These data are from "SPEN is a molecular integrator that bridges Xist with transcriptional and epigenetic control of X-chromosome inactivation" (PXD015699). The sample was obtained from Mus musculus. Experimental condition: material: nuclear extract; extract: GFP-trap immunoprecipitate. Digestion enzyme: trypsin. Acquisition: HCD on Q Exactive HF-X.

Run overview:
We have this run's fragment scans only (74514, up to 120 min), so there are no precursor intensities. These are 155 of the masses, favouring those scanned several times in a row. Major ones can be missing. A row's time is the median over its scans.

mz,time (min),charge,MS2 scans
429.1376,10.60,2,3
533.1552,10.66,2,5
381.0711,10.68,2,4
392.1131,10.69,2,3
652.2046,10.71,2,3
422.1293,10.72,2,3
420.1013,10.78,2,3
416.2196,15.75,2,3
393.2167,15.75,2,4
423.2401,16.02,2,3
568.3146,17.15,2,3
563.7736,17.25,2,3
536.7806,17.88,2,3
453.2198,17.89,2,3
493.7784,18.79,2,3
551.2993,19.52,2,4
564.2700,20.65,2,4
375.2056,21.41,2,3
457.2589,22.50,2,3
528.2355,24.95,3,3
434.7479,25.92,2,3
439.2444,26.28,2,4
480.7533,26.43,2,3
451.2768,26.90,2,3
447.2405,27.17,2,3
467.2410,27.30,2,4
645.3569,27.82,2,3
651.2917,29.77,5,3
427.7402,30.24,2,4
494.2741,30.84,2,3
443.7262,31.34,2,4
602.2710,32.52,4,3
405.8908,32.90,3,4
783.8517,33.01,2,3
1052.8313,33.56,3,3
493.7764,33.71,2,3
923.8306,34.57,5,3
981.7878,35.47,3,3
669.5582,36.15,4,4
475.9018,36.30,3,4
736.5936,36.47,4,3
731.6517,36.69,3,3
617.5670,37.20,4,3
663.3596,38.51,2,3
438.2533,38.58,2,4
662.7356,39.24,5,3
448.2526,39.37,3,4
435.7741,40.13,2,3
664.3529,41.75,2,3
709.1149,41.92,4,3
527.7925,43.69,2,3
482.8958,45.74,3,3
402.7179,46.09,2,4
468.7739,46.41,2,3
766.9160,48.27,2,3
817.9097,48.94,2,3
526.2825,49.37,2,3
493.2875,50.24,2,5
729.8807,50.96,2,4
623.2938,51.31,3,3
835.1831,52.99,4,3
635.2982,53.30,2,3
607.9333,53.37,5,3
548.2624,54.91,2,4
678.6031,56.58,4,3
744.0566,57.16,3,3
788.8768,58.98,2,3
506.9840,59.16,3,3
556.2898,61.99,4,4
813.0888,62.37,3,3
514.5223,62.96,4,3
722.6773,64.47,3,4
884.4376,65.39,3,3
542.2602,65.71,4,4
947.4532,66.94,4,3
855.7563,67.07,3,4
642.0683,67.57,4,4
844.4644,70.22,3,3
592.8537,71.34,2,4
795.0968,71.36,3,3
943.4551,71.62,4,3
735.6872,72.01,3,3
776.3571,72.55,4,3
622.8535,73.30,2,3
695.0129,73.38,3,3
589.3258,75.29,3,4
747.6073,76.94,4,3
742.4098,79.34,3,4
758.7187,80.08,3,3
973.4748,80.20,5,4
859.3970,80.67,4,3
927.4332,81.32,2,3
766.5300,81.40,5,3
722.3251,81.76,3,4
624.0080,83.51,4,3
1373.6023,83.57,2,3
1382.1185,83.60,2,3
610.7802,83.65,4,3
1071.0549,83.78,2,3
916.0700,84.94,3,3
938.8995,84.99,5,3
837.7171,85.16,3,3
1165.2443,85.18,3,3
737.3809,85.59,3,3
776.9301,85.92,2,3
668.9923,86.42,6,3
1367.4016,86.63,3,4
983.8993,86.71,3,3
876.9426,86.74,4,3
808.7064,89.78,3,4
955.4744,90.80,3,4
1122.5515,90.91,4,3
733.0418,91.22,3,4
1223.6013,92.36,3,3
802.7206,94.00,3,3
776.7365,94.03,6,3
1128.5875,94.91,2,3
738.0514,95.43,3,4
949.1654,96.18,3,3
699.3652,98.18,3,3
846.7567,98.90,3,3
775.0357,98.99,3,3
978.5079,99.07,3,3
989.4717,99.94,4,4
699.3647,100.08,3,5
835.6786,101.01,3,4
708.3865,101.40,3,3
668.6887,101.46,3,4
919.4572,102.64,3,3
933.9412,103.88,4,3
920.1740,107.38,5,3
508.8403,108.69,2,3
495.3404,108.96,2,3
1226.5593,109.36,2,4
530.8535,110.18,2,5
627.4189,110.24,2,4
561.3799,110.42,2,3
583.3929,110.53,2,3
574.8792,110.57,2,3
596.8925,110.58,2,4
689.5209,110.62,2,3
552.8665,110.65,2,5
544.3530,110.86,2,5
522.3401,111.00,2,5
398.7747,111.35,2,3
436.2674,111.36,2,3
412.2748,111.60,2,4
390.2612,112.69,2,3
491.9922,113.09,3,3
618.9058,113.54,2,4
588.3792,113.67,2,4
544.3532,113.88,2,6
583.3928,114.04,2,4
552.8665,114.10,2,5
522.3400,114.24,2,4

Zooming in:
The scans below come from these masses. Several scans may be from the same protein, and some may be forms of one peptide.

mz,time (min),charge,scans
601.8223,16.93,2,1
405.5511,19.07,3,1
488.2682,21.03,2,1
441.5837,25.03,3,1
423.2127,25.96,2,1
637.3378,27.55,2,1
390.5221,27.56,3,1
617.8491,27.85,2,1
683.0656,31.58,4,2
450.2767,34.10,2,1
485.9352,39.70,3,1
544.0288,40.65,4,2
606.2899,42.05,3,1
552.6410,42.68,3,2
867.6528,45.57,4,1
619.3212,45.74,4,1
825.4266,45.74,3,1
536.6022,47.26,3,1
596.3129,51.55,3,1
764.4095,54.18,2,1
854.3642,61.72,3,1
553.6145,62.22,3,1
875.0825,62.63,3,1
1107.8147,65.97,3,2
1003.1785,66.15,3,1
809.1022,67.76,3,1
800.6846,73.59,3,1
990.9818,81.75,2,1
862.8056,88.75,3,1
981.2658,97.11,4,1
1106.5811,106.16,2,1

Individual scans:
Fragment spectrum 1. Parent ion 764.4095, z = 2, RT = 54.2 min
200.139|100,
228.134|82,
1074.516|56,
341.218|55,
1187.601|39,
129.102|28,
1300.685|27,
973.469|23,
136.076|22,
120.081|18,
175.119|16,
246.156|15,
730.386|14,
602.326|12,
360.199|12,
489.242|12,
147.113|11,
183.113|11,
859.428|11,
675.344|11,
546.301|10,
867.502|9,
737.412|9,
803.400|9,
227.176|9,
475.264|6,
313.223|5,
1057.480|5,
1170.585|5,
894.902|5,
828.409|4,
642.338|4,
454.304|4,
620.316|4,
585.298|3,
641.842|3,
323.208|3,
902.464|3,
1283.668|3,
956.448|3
Marked peaks: 175.119 = y1 | 200.139 = a2 | 227.176 = internal-IL | 228.134 = b2 | 246.156 = y2 | 313.223 = a3 | 323.208 = b3-H2O | 341.218 = b3 | 360.199 = y3 | 454.304 = b4 | 489.242 = y4 | 585.298 = y5-NH3 | 602.326 = y5 | 641.842 = y11-H2O(2+) | 642.338 = y11-NH3(2+) | 730.386 = y6 | 859.428 = y7 | 956.448 = y8-NH3 | 973.469 = y8 | 1074.516 = y9 | 1170.585 = y10-NH3 | 1187.601 = y10 | 1283.668 = y11-NH3 | 1300.685 = y11
Rank 1: NILLTNEQLENAR 0.99

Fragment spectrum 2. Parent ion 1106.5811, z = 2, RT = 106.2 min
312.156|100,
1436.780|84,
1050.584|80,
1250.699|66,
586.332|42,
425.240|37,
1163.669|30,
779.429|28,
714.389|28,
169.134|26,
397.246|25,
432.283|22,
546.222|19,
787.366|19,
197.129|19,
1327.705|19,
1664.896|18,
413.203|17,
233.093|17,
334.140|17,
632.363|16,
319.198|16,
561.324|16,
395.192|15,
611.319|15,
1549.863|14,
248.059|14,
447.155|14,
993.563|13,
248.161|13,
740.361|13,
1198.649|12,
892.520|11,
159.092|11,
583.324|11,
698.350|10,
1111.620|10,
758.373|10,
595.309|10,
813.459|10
Marked peaks: 159.092 = W immonium | 169.134 = internal-PV-CO | 197.129 = internal-PV | 233.093 = b2-H2O | 248.161 = y2 | 312.156 = internal-PVD | 319.198 = y3 | 334.140 = b3-H2O | 413.203 = internal-TPVD | 425.240 = internal-PVDI | 432.283 = y4 | 561.324 = y5 | 611.319 = internal-PVDIW | 632.363 = y6 | 698.350 = internal-PVDIWS | 758.373 = b7-H2O | 779.429 = y7 | 892.520 = y8 | 993.563 = y9 | 1050.584 = y10 | 1163.669 = y11 | 1250.699 = y12 | 1436.780 = y13 | 1549.863 = y14 | 1664.896 = y15
Rank 1: YSTPVDIWSIGTIFAELATK 0.99

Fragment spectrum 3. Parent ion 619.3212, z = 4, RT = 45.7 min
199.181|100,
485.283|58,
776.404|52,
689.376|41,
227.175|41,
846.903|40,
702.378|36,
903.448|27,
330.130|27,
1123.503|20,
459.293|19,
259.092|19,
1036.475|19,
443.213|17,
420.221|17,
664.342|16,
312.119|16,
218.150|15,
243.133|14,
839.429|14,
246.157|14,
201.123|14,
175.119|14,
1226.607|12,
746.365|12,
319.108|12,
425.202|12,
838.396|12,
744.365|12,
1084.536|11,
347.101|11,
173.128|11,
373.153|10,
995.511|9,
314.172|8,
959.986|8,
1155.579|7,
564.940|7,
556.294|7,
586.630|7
Marked peaks: 199.181 = a2 | 201.123 = y2-NH3 | 218.150 = y2 | 227.175 = b2 | 243.133 = internal-LE | 259.092 = internal-EE | 312.119 = internal-EEA-H2O | 314.172 = y9(3+) | 330.130 = internal-EEA | 420.221 = y8(2+) | 443.213 = internal-LEEA | 459.293 = y4 | 556.294 = b5 | 564.940 = y17(3+) | 702.378 = y7 | 746.365 = y15(2+) | 838.396 = y17-NH3(2+) | 839.429 = y8 | 846.903 = y17(2+) | 903.448 = y18(2+) | 959.986 = y19(2+) | 995.511 = y20(2+) | 1084.536 = y11 | 1155.579 = y12 | 1226.607 = y13
Rank 1: LLEEALISNHQAAGSTHGADLQAK 0.99

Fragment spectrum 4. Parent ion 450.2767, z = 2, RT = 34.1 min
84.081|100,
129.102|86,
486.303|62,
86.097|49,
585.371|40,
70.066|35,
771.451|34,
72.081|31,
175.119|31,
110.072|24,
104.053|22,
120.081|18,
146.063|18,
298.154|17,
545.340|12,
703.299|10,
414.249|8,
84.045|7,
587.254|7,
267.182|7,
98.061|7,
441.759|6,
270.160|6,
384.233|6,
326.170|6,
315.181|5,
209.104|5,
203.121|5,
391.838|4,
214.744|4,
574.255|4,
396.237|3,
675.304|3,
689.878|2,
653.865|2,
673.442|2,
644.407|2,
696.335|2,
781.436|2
Marked peaks: 70.066 = P immonium | 72.081 = V immonium | 84.081 = K-NH3 immonium | 86.097 = L/I immonium | 175.119 = y1 | 298.154 = b2-NH3 | 315.181 = b2 | 396.237 = b3-H2O | 414.249 = b3 | 441.759 = prec-NH3(2+) | 486.303 = y4 | 585.371 = y5 | 771.451 = y6
Rank 1: KWVPTLR 0.98

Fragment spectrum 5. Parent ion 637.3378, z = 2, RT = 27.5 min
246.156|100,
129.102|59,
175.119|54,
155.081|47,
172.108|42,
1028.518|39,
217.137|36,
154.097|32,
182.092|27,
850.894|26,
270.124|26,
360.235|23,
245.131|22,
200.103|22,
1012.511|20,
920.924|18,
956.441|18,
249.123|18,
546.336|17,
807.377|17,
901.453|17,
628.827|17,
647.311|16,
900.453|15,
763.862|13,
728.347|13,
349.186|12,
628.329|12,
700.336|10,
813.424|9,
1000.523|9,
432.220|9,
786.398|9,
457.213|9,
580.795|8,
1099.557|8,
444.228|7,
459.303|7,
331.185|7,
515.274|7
Marked peaks: 172.108 = internal-AQ-CO | 175.119 = y1 | 200.103 = internal-AQ | 217.137 = a2 | 245.131 = b2 | 246.156 = y2 | 432.220 = y4 | 444.228 = b4 | 515.274 = y9(2+) | 580.795 = y10(2+) | 628.329 = prec-H2O(2+) | 628.827 = prec-NH3(2+) | 700.336 = y6-NH3 | 813.424 = y7-NH3 | 1000.523 = a9 | 1012.511 = y9-NH3 | 1028.518 = b9 | 1099.557 = b10
Rank 1: IMAQIERGEAR 0.99

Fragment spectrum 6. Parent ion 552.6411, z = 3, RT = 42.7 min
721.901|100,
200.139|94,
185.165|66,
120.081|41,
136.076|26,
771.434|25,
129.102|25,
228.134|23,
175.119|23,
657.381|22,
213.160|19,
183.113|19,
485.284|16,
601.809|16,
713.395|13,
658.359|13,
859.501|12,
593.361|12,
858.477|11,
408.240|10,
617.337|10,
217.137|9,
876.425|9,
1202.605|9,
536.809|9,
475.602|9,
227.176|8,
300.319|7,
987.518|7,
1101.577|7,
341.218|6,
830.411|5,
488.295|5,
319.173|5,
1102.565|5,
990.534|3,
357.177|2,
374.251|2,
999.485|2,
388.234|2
Relative to scan 1, the neutral mass is about 128.10 Da heavier. Shared peaks include that scan's b2 and b3. Moved by the same mass: scan 1's y2 to 374.251 (y3 here), y3 to 488.295 (y4 here), y4 to 617.337 (y5 here), y6 to 858.477 (y7 here), y7 to 987.518 (y8 here).
Marked peaks: 129.102 = y1-H2O | 200.139 = a2 | 228.134 = b2 | 341.218 = b3 | 357.177 = internal-LEN | 374.251 = y3 | 488.295 = y4 | 601.809 = y10(2+) | 617.337 = y5 | 658.359 = y11(2+) | 713.395 = y6-NH3 | 771.434 = y13(2+) | 858.477 = y7 | 987.518 = y8 | 1101.577 = y9 | 1202.605 = y10
Rank 1: NILLTNEQLENARK 0.99

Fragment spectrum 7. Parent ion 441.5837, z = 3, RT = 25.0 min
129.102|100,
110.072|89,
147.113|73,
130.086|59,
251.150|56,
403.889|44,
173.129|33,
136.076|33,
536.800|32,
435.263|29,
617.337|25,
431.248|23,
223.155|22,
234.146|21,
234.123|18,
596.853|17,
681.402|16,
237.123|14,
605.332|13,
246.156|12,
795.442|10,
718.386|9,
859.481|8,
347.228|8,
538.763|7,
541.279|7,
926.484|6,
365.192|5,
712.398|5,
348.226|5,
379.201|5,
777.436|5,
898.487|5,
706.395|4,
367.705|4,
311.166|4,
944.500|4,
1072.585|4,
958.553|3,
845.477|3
Marked peaks: 110.072 = H immonium | 129.102 = y1-H2O | 130.086 = y1-NH3 | 147.113 = y1 | 223.155 = a2 | 251.150 = b2 | 365.192 = b3 | 367.705 = b6(2+) | 379.201 = y3 | 403.889 = y10(3+) | 536.800 = y9(2+) | 605.332 = y10(2+) | 859.481 = y7 | 958.553 = y8 | 1072.585 = y9
Rank 1: LHNVNRPLTMK 0.99

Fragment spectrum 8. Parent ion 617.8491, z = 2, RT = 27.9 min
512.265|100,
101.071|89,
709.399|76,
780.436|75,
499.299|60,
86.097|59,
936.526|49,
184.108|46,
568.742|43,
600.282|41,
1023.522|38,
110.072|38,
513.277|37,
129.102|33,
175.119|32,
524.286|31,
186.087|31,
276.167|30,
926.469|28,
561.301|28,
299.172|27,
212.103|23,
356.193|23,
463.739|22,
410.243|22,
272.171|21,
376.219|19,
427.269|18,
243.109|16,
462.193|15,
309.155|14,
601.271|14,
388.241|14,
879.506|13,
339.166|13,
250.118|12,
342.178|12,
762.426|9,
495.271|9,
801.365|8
Marked peaks: 86.097 = L/I immonium | 101.071 = a1 | 175.119 = y1 | 243.109 = b2 | 276.167 = y2 | 339.166 = b3-NH3 | 356.193 = b3 | 879.506 = y8
Rank 1: QNLSAAVFKTR 0.30

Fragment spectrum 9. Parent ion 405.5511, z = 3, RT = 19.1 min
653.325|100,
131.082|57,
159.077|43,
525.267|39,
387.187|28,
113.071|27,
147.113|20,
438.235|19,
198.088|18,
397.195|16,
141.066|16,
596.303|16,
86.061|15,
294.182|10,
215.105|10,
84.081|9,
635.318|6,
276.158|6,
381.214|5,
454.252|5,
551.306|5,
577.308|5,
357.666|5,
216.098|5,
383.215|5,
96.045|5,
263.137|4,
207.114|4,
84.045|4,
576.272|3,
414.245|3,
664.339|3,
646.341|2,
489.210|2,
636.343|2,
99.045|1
Marked peaks: 276.158 = y5(2+) | 383.215 = y3 | 414.245 = b4 | 454.252 = y4 | 551.306 = y5 | 577.308 = b5 | 636.343 = a6 | 664.339 = b6
Rank 1: ARVSYSPAHAR 0.90

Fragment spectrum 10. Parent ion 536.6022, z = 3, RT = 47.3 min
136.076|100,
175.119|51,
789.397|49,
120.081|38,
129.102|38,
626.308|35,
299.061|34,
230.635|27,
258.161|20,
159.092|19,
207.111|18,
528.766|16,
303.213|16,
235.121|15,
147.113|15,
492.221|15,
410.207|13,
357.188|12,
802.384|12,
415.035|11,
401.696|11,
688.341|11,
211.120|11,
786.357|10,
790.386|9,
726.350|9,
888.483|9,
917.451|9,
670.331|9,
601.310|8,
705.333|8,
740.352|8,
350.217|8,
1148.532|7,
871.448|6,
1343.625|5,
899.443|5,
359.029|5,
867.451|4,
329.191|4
Marked peaks: 120.081 = F immonium | 175.119 = y1 | 230.635 = y3(2+) | 329.191 = a3 | 357.188 = b3 | 401.696 = y6-NH3(2+) | 410.207 = y6(2+) | 601.310 = b5 | 626.308 = y10(2+) | 670.331 = b6-H2O | 688.341 = b6 | 705.333 = y5-NH3 | 802.384 = y6-NH3 | 1148.532 = b10
Rank 1: [+42.0106]-SARPFSTPFDRER 0.99

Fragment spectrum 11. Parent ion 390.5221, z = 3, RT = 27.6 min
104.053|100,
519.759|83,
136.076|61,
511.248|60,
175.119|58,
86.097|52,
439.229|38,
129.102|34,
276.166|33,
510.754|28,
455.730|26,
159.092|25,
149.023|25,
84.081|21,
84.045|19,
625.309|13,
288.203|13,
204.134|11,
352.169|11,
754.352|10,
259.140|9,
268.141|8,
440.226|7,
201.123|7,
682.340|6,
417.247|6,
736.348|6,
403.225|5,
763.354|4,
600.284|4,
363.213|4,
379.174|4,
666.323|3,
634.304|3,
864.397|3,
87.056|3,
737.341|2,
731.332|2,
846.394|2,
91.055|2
Marked peaks: 84.045 = E-H2O immonium | 104.053 = M immonium | 136.076 = Y immonium | 159.092 = W immonium | 175.119 = y1 | 259.140 = y2-NH3 | 276.166 = y2 | 439.229 = y3 | 455.730 = y6(2+) | 510.754 = y7-H2O(2+) | 511.248 = y7-NH3(2+) | 519.759 = y7(2+) | 625.309 = y4 | 731.332 = b5 | 736.348 = y5-H2O | 754.352 = y5
Rank 1: MQREWYTR 0.99

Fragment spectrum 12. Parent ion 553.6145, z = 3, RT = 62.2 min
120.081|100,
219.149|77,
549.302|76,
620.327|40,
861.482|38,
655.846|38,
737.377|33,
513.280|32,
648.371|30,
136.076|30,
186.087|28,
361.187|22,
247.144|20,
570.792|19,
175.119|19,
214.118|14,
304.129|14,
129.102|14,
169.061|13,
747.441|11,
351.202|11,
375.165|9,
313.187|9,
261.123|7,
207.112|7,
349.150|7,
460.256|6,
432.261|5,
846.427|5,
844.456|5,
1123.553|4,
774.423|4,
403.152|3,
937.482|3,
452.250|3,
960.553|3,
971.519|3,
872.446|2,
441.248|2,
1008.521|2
Marked peaks: 120.081 = F immonium | 136.076 = Y immonium | 169.061 = b2-NH3 | 175.119 = y1 | 186.087 = b2 | 349.150 = b3 | 513.280 = y8(2+) | 570.792 = y9(2+) | 620.327 = y10(2+) | 655.846 = y11(2+) | 737.377 = y12(2+) | 774.423 = y6-NH3 | 937.482 = y7-NH3 | 1008.521 = y8-NH3 | 1123.553 = y9-NH3
Rank 1: ANYAVDAYFREALR 0.90
Likely interfering peptide: FVNVVPTFGK (2+, m/z 554.31): 247.144 = b2 | 351.202 = y3 | 361.187 = b3 | 452.250 = y4 | 460.256 = b4 | 549.302 = y5 | 648.371 = y6 | 747.441 = y7 | 861.482 = y8 | 960.553 = y9

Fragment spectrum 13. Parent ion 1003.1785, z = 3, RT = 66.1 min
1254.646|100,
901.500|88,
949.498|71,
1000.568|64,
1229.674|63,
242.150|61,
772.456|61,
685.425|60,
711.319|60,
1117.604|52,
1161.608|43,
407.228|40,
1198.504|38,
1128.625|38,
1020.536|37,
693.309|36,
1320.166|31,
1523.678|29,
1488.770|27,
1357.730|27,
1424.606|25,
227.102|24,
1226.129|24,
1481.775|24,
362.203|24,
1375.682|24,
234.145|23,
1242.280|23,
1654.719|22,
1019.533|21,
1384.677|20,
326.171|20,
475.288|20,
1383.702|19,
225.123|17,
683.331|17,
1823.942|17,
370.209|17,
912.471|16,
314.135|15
Marked peaks: 225.123 = b2-NH3 | 242.150 = b2 | 314.135 = internal-ESP | 370.209 = b3 | 407.228 = y3 | 912.471 = y17(2+) | 949.498 = y9 | 1019.533 = y19(2+) | 1020.536 = y10 | 1117.604 = y21(2+) | 1254.646 = y12 | 1383.702 = y26(2+) | 1481.775 = y14 | 1823.942 = y17
Rank 1: LQQGMESPVTINEVVQPHAPGSISTPYK 0.90

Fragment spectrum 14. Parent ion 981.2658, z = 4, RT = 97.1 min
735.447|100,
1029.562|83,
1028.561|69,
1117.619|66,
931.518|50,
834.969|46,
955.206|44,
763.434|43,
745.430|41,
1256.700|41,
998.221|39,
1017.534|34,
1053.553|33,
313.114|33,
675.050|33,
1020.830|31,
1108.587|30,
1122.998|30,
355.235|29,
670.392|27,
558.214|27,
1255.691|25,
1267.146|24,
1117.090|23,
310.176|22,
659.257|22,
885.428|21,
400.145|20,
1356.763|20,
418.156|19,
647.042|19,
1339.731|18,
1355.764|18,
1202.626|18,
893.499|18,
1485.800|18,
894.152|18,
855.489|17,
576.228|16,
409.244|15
Marked peaks: none made
Rank 1: no confident match

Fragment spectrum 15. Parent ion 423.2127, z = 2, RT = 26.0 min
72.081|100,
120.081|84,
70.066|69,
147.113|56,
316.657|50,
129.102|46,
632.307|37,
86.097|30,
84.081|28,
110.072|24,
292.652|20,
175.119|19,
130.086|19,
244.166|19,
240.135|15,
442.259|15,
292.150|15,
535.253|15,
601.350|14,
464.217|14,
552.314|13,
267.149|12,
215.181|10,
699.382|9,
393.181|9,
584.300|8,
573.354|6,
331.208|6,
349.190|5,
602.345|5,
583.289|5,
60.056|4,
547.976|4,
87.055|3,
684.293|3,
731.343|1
Marked peaks: 70.066 = P immonium | 72.081 = V immonium | 84.081 = K-NH3 immonium | 87.055 = a2 | 129.102 = y1-H2O | 130.086 = y1-NH3 | 147.113 = y1 | 240.135 = internal-PAA | 316.657 = y6(2+) | 393.181 = y3 | 464.217 = y4 | 535.253 = y5 | 632.307 = y6
Rank 1: GGVPAAMDK 0.99

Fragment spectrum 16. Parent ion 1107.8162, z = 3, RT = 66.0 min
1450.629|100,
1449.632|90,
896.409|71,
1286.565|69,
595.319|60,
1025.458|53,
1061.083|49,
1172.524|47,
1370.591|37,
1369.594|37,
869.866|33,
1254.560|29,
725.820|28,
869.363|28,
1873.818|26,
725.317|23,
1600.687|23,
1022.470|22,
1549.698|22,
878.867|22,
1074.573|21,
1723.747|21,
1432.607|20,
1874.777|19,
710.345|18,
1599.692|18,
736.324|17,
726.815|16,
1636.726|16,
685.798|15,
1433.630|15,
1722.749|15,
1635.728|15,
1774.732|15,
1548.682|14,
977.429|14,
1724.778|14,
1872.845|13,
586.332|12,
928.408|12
Marked peaks: 595.319 = y4 | 710.345 = y5 | 725.317 = y11(2+) | 725.820 = y11(2+) 13C | 726.815 = b13-H2O(2+) | 878.867 = b16-NH3(2+) | 896.409 = y7 | 1022.470 = b9 | 1025.458 = y8 | 1172.524 = y9 | 1254.560 = b11 | 1286.565 = y10 | 1369.594 = b12 | 1370.591 = b12 13C | 1432.607 = y11-NH3 | 1449.632 = y11 | 1450.629 = y24-NH3(2+) | 1548.682 = y12 | 1549.698 = y12 13C | 1599.692 = b14 | 1600.687 = b14 13C | 1635.728 = y13 | 1636.726 = y13 13C | 1722.749 = y14 | 1723.747 = y14 13C
Rank 1: MGESSLRNFTMDTESSVYNFEGEDYREK 0.90

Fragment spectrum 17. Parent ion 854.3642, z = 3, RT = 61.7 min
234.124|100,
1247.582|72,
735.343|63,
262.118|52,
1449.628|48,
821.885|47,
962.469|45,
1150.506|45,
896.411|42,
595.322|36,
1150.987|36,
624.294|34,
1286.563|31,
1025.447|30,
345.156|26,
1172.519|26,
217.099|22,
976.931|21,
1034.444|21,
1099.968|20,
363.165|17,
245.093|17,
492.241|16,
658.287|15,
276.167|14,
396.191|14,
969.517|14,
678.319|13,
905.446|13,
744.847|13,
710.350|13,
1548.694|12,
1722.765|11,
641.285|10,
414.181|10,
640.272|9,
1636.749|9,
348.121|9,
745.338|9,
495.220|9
Compared with scan 16, this peptide measures about 760.36 Da lighter. The peaks in common include scan 16's y5, y7, y8, y9, y10, y11, y12 and y14. Moved by the same mass: that scan's b9 to 262.118 (b2 here).
Marked peaks: 234.124 = a2 | 245.093 = b2-NH3 | 262.118 = b2 | 345.156 = b3-H2O | 348.121 = internal-TMD | 363.165 = b3 | 595.322 = y4 | 710.350 = y5 | 896.411 = y7 | 976.931 = y16(2+) | 1025.447 = y8 | 1034.444 = y17(2+) | 1099.968 = y18(2+) | 1172.519 = y9 | 1286.563 = y10 | 1449.628 = y11 | 1548.694 = y12 | 1722.765 = y14
Rank 1: NFTMDTESSVYNFEGEDYREK 0.99
Likely interfering peptide: YSNGPGVSGTPGPGSPGMGAVGWSETR (3+, m/z 854.73): 276.167 = y2 | 492.241 = y4 | 678.319 = y5 | 735.343 = y6 | 905.446 = y8 | 962.469 = y9 | 1247.582 = y12

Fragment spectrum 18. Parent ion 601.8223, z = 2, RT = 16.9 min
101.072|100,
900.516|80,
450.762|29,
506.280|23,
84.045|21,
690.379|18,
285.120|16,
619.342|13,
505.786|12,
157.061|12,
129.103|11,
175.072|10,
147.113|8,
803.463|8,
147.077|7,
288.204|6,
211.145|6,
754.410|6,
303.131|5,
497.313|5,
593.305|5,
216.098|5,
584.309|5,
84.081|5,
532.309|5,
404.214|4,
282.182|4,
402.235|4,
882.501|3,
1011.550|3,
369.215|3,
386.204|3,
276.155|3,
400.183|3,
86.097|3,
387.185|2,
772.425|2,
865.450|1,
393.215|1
Marked peaks: 84.045 = E-H2O immonium | 84.081 = K-NH3 immonium | 86.097 = L/I immonium | 101.072 = Q immonium | 129.103 = y1-H2O | 147.077 = a2 | 147.113 = y1 | 157.061 = b2-H2O | 175.072 = b2 | 211.145 = internal-PL | 216.098 = internal-SQ | 276.155 = y2 | 282.182 = internal-PLA | 285.120 = b3-H2O | 303.131 = b3 | 369.215 = internal-PLAS | 386.204 = y3-H2O | 387.185 = y3-NH3 | 400.183 = b4 | 402.235 = y7(2+) | 404.214 = y3 | 450.762 = y8(2+) | 505.786 = y9-H2O(2+) | 506.280 = y9-NH3(2+) | 532.309 = y4 | 584.309 = b6 | 593.305 = prec-NH3(2+) | 619.342 = y5 | 690.379 = y6 | 803.463 = y7 | 882.501 = y8-H2O | 900.516 = y8 | 1011.550 = y9-NH3
Rank 1: SSQPLASKQEK 0.99

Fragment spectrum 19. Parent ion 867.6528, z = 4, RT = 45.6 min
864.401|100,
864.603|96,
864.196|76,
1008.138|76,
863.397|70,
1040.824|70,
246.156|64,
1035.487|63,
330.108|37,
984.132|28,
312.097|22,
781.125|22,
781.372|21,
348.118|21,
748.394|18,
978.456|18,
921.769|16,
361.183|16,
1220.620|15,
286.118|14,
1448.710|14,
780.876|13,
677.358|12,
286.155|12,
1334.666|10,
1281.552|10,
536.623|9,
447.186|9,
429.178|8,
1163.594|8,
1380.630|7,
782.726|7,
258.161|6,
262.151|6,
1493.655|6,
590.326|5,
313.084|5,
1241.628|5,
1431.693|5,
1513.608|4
Marked peaks: none made
Rank 1: unidentified
A peptide near this m/z would explain some peaks: VWNNGSSLQASSQLSR (2+, m/z 867.43): 262.151 = y2 | 286.155 = b2 | 590.326 = y5 | 677.358 = y6 | 748.394 = y7 | 1163.594 = y11 | 1220.620 = y12 | 1334.666 = y13 | 1448.710 = y14

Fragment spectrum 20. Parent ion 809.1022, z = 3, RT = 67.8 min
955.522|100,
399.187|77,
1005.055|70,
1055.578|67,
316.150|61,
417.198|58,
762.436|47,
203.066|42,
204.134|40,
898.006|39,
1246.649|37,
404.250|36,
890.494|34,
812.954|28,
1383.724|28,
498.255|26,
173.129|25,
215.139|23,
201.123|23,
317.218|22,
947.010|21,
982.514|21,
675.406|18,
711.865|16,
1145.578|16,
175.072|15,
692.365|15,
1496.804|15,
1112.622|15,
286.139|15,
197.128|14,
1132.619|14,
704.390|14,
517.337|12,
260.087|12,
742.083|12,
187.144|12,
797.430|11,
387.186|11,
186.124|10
Marked peaks: 173.129 = internal-TV-CO | 175.072 = a2 | 186.124 = y2-H2O | 187.144 = internal-LT-CO | 197.128 = internal-LT-H2O | 201.123 = internal-TV | 203.066 = b2 | 204.134 = y2 | 215.139 = internal-LT | 286.139 = internal-VDA | 316.150 = b3 | 317.218 = y3 | 387.186 = internal-TVDA | 399.187 = b4-H2O | 404.250 = y4 | 417.198 = b4 | 498.255 = b5-H2O | 517.337 = y5 | 675.406 = y7 | 692.365 = y13(2+) | 711.865 = b13(2+) | 762.436 = y8 | 812.954 = y15(2+) | 890.494 = y9 | 898.006 = y17(2+) | 947.010 = y18-NH3(2+) | 955.522 = y18(2+) | 1005.055 = y19(2+) | 1055.578 = y20(2+) | 1132.619 = y11 | 1383.724 = y13 | 1496.804 = y14
Rank 1: SDLTVDAVKLHNELQSGTLSLGK 0.99

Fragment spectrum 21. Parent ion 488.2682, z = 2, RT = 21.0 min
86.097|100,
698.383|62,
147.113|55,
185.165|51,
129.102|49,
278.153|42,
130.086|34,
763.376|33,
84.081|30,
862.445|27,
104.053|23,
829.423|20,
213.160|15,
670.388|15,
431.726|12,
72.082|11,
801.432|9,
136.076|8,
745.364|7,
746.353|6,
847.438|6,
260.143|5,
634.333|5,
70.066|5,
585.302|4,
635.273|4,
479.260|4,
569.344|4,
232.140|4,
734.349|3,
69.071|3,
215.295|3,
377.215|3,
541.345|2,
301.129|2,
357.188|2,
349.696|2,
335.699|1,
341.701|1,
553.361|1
Marked peaks: 72.082 = V immonium | 84.081 = K-NH3 immonium | 86.097 = L/I immonium | 104.053 = M immonium | 129.102 = y1-H2O | 130.086 = y1-NH3 | 147.113 = y1 | 185.165 = a2 | 213.160 = b2 | 260.143 = y2-H2O | 278.153 = y2 | 349.696 = b6(2+) | 357.188 = internal-ERA | 431.726 = y7(2+) | 479.260 = prec-H2O(2+) | 541.345 = a5 | 569.344 = b5 | 634.333 = y5 | 670.388 = a6 | 698.383 = b6 | 745.364 = y6-H2O | 746.353 = y6-NH3 | 763.376 = y6 | 801.432 = a7 | 829.423 = b7 | 862.445 = y7
Rank 1: IVERAEMK 0.99

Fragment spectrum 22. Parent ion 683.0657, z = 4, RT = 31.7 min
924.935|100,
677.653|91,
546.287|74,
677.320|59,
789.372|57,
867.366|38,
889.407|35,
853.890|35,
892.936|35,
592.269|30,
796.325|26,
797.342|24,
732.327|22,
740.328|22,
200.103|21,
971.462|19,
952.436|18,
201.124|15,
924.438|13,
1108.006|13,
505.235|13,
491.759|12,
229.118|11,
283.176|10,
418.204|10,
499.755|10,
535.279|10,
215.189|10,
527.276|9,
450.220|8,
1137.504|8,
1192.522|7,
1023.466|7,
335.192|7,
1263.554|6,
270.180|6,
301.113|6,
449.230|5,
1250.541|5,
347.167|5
Marked peaks: 201.124 = a2 | 229.118 = b2 | 301.113 = internal-DGQ | 335.192 = y3 | 449.230 = y4 | 546.287 = y5 | 732.327 = b7-NH3 | 740.328 = b13(2+) | 789.372 = y7 | 853.890 = b15(2+) | 889.407 = b16(2+) | 952.436 = y8 | 1023.466 = y9 | 1108.006 = y19(2+)
Rank 1: LDGQTPHDERQDSINAYNEPNSTK 0.90

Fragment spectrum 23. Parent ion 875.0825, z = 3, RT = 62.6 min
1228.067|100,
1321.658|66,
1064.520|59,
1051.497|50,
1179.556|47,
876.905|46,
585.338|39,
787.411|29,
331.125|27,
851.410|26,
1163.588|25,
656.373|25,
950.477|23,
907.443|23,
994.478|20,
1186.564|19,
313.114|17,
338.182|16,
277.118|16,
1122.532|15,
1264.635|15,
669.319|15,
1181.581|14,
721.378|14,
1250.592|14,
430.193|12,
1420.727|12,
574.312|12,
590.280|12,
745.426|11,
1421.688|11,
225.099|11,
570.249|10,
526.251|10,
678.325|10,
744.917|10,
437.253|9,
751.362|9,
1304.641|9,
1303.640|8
Marked peaks: 277.118 = internal-EF | 331.125 = internal-GSGE | 338.182 = y2 | 437.253 = y3 | 526.251 = y9(2+) | 574.312 = y4 | 590.280 = y11(2+) | 669.319 = y13(2+) | 678.325 = b13-H2O(2+) | 721.378 = y5 | 751.362 = b15(2+) | 851.410 = y24(3+) | 907.443 = y7 | 994.478 = y8 | 1051.497 = y9 | 1122.532 = y10 | 1179.556 = y11 | 1181.581 = b11-H2O | 1228.067 = y23(2+) | 1250.592 = y12
Rank 1: APPEFVRDVMGSSAGAGSGEFHVYR 0.99

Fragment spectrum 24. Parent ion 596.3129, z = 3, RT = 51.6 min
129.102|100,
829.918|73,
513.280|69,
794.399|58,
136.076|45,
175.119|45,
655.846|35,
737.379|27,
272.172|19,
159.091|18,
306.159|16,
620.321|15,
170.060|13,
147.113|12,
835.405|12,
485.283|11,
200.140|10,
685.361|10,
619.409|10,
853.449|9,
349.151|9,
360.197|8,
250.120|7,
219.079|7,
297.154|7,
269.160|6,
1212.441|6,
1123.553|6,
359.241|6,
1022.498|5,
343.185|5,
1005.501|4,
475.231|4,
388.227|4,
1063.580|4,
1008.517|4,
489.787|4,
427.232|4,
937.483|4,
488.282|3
Against scan 12, the neutral mass is about 128.10 Da heavier. The peaks in common include scan 12's y1, y8(2+), y11(2+) and y12(2+).
Marked peaks: 136.076 = Y immonium | 175.119 = y1 | 200.140 = b2 | 297.154 = b3-NH3 | 349.151 = internal-ANY | 359.241 = y3 | 488.282 = y4 | 513.280 = y8(2+) | 655.846 = y11(2+) | 737.379 = y12(2+) | 794.399 = y13(2+) | 829.918 = y14(2+) | 937.483 = y7-NH3 | 1008.517 = y8-NH3 | 1123.553 = y9-NH3
Rank 1: KANYAVDAYFREALR 0.99

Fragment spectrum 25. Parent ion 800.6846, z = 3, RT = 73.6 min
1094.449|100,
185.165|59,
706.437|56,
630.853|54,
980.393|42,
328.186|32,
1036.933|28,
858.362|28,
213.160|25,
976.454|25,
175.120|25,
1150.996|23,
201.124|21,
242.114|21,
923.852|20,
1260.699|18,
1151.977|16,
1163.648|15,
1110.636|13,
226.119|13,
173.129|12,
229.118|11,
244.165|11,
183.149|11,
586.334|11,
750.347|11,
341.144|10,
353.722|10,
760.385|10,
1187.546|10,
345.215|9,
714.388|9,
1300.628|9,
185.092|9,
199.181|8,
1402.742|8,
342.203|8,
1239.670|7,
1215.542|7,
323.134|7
Marked peaks: 175.120 = y1 | 185.165 = a2 | 201.124 = internal-LD-CO | 213.160 = b2 | 229.118 = internal-LD | 328.186 = b3 | 342.203 = internal-LDI | 923.852 = y13(2+) | 980.393 = y14(2+) | 1036.933 = y15(2+) | 1094.449 = y16(2+) | 1150.996 = y17(2+)
Rank 1: VLDILEDYCM[+15.9949]WRNYEYCR 0.90

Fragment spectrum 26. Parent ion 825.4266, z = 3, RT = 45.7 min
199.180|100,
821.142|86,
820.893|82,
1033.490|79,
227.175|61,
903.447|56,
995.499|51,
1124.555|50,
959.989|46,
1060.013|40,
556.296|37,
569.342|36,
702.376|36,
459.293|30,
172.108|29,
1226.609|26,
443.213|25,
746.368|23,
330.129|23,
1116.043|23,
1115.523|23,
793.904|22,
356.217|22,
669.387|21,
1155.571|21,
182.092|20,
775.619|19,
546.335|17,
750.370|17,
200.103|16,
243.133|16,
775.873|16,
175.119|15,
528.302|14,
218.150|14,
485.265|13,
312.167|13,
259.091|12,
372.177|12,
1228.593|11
Same neutral mass as scan 3, at another charge and at about the same time. The peaks in common include scan 3's y4, y7, y12, y13, y15(2+), y18(2+), y19(2+) and y20(2+).
Marked peaks: 172.108 = internal-QA-CO | 199.180 = a2 | 200.103 = internal-QA | 218.150 = y2 | 227.175 = b2 | 243.133 = internal-LE | 259.091 = internal-EE | 330.129 = internal-EEA | 356.217 = b3 | 372.177 = internal-LEE | 443.213 = internal-LEEA | 459.293 = y4 | 485.265 = b4 | 528.302 = a5 | 556.296 = b5 | 669.387 = b6 | 702.376 = y7 | 746.368 = y15(2+) | 903.447 = y18(2+) | 959.989 = y19(2+) | 995.499 = y20(2+) | 1116.043 = y22-NH3(2+) | 1124.555 = y22(2+) | 1155.571 = y12 | 1226.609 = y13
Rank 1: LLEEALISNHQAAGSTHGADLQAK 0.90

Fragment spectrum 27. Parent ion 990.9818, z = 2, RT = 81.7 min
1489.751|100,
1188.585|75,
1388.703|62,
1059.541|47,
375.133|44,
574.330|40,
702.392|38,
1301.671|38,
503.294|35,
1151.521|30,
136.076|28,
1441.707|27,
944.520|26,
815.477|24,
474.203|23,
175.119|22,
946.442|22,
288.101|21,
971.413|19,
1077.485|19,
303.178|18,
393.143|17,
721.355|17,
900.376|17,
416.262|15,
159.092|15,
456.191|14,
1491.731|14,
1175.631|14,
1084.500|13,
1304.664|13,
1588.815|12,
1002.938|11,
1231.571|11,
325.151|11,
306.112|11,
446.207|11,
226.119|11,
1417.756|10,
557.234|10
Marked peaks: 175.119 = y1 | 288.101 = b3-H2O | 303.178 = y2 | 306.112 = b3 | 375.133 = b4-H2O | 393.143 = b4 | 416.262 = y3 | 474.203 = b5-H2O | 503.294 = y4 | 574.330 = y5 | 702.392 = y6 | 815.477 = y7 | 944.520 = y8 | 1059.541 = y9 | 1188.585 = y10 | 1301.671 = y11 | 1388.703 = y12 | 1489.751 = y13 | 1588.815 = y14
Rank 1: SSMSVTSLEDELQASIQR 0.99

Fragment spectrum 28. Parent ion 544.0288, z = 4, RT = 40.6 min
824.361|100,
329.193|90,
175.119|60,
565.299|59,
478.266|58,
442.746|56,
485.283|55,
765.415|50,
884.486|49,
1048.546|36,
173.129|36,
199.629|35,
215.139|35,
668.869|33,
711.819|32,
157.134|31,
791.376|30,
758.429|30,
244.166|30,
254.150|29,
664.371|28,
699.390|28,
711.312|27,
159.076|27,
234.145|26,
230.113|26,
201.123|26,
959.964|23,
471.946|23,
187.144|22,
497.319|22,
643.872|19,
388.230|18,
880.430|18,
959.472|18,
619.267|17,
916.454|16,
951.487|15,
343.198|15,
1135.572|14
Marked peaks: 230.113 = internal-SAA | 234.145 = y2 | 343.198 = b4 | 478.266 = y4 | 565.299 = y5 | 664.371 = y6 | 765.415 = y7 | 880.430 = y16(2+) | 951.487 = y8 | 959.472 = y18(2+) | 1048.546 = y9 | 1135.572 = y10
Rank 1: AALSAAAAHHHSPWTVSPFSK 0.99

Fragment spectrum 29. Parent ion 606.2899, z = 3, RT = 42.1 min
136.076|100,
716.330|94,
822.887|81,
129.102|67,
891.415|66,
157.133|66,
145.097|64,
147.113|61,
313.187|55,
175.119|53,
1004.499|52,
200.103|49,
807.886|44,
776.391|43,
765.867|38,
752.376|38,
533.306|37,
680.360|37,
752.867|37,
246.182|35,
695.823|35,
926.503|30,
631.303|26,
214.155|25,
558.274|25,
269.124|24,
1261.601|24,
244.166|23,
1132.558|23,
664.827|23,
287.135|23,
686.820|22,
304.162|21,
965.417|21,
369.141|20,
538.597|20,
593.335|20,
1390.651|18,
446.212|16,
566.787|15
Marked peaks: 129.102 = y1-H2O | 136.076 = Y immonium | 145.097 = a2 | 147.113 = y1 | 246.182 = y2 | 269.124 = b3-H2O | 287.135 = b3 | 593.335 = y5 | 664.827 = y11(2+) | 680.360 = y6 | 716.330 = y12(2+) | 765.867 = y13(2+) | 822.887 = y14(2+)
Rank 1: ATNVCTRFEDSPSYVK 0.99

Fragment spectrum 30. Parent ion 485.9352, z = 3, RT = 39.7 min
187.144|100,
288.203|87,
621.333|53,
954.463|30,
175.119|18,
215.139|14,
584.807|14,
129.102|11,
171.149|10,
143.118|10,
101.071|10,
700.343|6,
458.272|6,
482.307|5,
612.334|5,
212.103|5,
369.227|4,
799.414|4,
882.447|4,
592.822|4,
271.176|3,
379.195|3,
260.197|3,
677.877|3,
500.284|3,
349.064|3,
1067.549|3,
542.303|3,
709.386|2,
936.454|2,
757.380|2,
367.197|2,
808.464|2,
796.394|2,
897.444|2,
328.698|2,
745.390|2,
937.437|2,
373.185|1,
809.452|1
Marked peaks: 175.119 = y1 | 187.144 = a2 | 215.139 = b2 | 271.176 = y2-NH3 | 288.203 = y2 | 328.698 = y5(2+) | 500.284 = y4 | 542.303 = y9(2+) | 584.807 = b11(2+) | 592.822 = y10(2+) | 612.334 = y11-H2O(2+) | 621.333 = y11(2+) | 677.877 = y12(2+) | 882.447 = y7-NH3
Rank 1: TLGTAINERPDLR 0.99

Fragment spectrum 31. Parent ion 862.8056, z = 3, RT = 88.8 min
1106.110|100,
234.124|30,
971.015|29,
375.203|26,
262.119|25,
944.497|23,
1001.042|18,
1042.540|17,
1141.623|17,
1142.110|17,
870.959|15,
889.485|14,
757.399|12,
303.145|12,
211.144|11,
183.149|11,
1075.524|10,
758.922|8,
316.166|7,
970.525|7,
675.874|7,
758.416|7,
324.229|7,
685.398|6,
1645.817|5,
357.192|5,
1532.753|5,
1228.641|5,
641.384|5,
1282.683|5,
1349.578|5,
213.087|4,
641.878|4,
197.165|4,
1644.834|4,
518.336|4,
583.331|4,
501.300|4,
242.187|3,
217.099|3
Marked peaks: 183.149 = internal-LP-CO | 211.144 = internal-LP | 234.124 = a2 | 262.119 = b2 | 324.229 = internal-LPI | 357.192 = b3-H2O | 375.203 = b3 | 583.331 = y12(2+) | 641.384 = y6 | 675.874 = y14(2+) | 757.399 = y15(2+) | 870.959 = y17(2+) | 944.497 = y18(2+) | 1001.042 = y19(2+) | 1106.110 = y21(2+)
Rank 1: NFLPILFNLYGQPVAAGEAAAPRR isolated at M+1 0.90

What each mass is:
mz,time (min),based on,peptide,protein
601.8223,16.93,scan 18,SSQPLASKQEK,Hmga1
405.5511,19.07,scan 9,ARVSYSPAHAR,Gata2
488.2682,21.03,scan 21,IVERAEMK,Smarca5
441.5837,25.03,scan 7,LHNVNRPLTMK,Gata2
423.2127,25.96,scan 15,GGVPAAMDK,Zfp217
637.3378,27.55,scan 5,IMAQIERGEAR,Smarca5 (or a close relative)
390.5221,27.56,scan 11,MQREWYTR,Smarca5
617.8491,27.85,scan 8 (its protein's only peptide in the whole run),QNLSAAVFKTR (only a guess),"Trmt44, if the peptide is right (rests on one peptide)"
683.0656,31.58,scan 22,LDGQTPHDERQDSINAYNEPNSTK,Smarca5
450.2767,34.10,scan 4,KWVPTLR,Smarca5
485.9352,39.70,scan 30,TLGTAINERPDLR,Rrp12
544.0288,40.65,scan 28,AALSAAAAHHHSPWTVSPFSK,Gata2
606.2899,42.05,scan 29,ATNVCTRFEDSPSYVK,Smarca5
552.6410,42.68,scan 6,NILLTNEQLENARK,Sfxn1
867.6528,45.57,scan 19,unlabelled,-
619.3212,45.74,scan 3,LLEEALISNHQAAGSTHGADLQAK,Recql5
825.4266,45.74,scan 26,LLEEALISNHQAAGSTHGADLQAK,Recql5
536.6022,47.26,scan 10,[+42.0106]-SARPFSTPFDRER,Recql5
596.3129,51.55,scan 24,KANYAVDAYFREALR,Smarca5 (or a close relative)
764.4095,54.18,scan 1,NILLTNEQLENAR,Sfxn1
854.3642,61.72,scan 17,NFTMDTESSVYNFEGEDYREK,Smarca5
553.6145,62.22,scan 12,ANYAVDAYFREALR,Smarca5 (or a close relative)
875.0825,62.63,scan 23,APPEFVRDVMGSSAGAGSGEFHVYR,Prkrip1
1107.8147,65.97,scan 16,MGESSLRNFTMDTESSVYNFEGEDYREK,Smarca5
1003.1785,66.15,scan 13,LQQGMESPVTINEVVQPHAPGSISTPYK,Zfp217
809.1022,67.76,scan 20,SDLTVDAVKLHNELQSGTLSLGK,Rrp12
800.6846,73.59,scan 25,VLDILEDYCM[+15.9949]WRNYEYCR,Smarca5
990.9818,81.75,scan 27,SSMSVTSLEDELQASIQR,Sfxn1
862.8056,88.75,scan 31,NFLPILFNLYGQPVAAGEAAAPRR isolated at M+1,Rrp12
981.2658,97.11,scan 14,unlabelled,-
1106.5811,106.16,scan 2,YSTPVDIWSIGTIFAELATK,Cdk1

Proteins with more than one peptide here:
- Scans 1, 6 and 27: 3 peptides of Sideroflexin-1 (Sfxn1, Q99JR1). These scans cover residues 36-49 and 291-308 of its 322 residues.
- Scans 3, 10 and 26: 2 peptides of ATP-dependent DNA helicase Q5 (Recql5, Q8VID5). These scans cover residues 2-14 and 557-580 of its 982 residues.
- Scans 4, 5, 11, 12, 16, 17, 21, 22, 24, 25 and 29: 11 peptides of SWI/SNF-related matrix-associated actin-dependent regulator of chromatin subfamily A member 5 (Smarca5, Q91ZW3). These scans cover residues 160-175, 249-255, 418-425, 510-551, 616-623, 694-721, 738-752 and 899-909 of its 1051 residues. 3 of the peptides could also come from a close relative.
- Scans 7, 9 and 28: 3 peptides of Endothelial transcription factor GATA-2 (Gata2, O09100). These scans cover residues 68-78, 103-123 and 379-389 of its 480 residues.
- Scans 13 and 15: 2 peptides of Zinc finger protein 217 (Zfp217, Q3U0X6). These scans cover residues 181-208 and 838-846 of its 1041 residues.
- Scans 20, 30 and 31: 3 peptides of RRP12-like protein (Rrp12, Q6P5B0). These scans cover residues 49-71, 647-659 and 689-712 of its 1295 residues.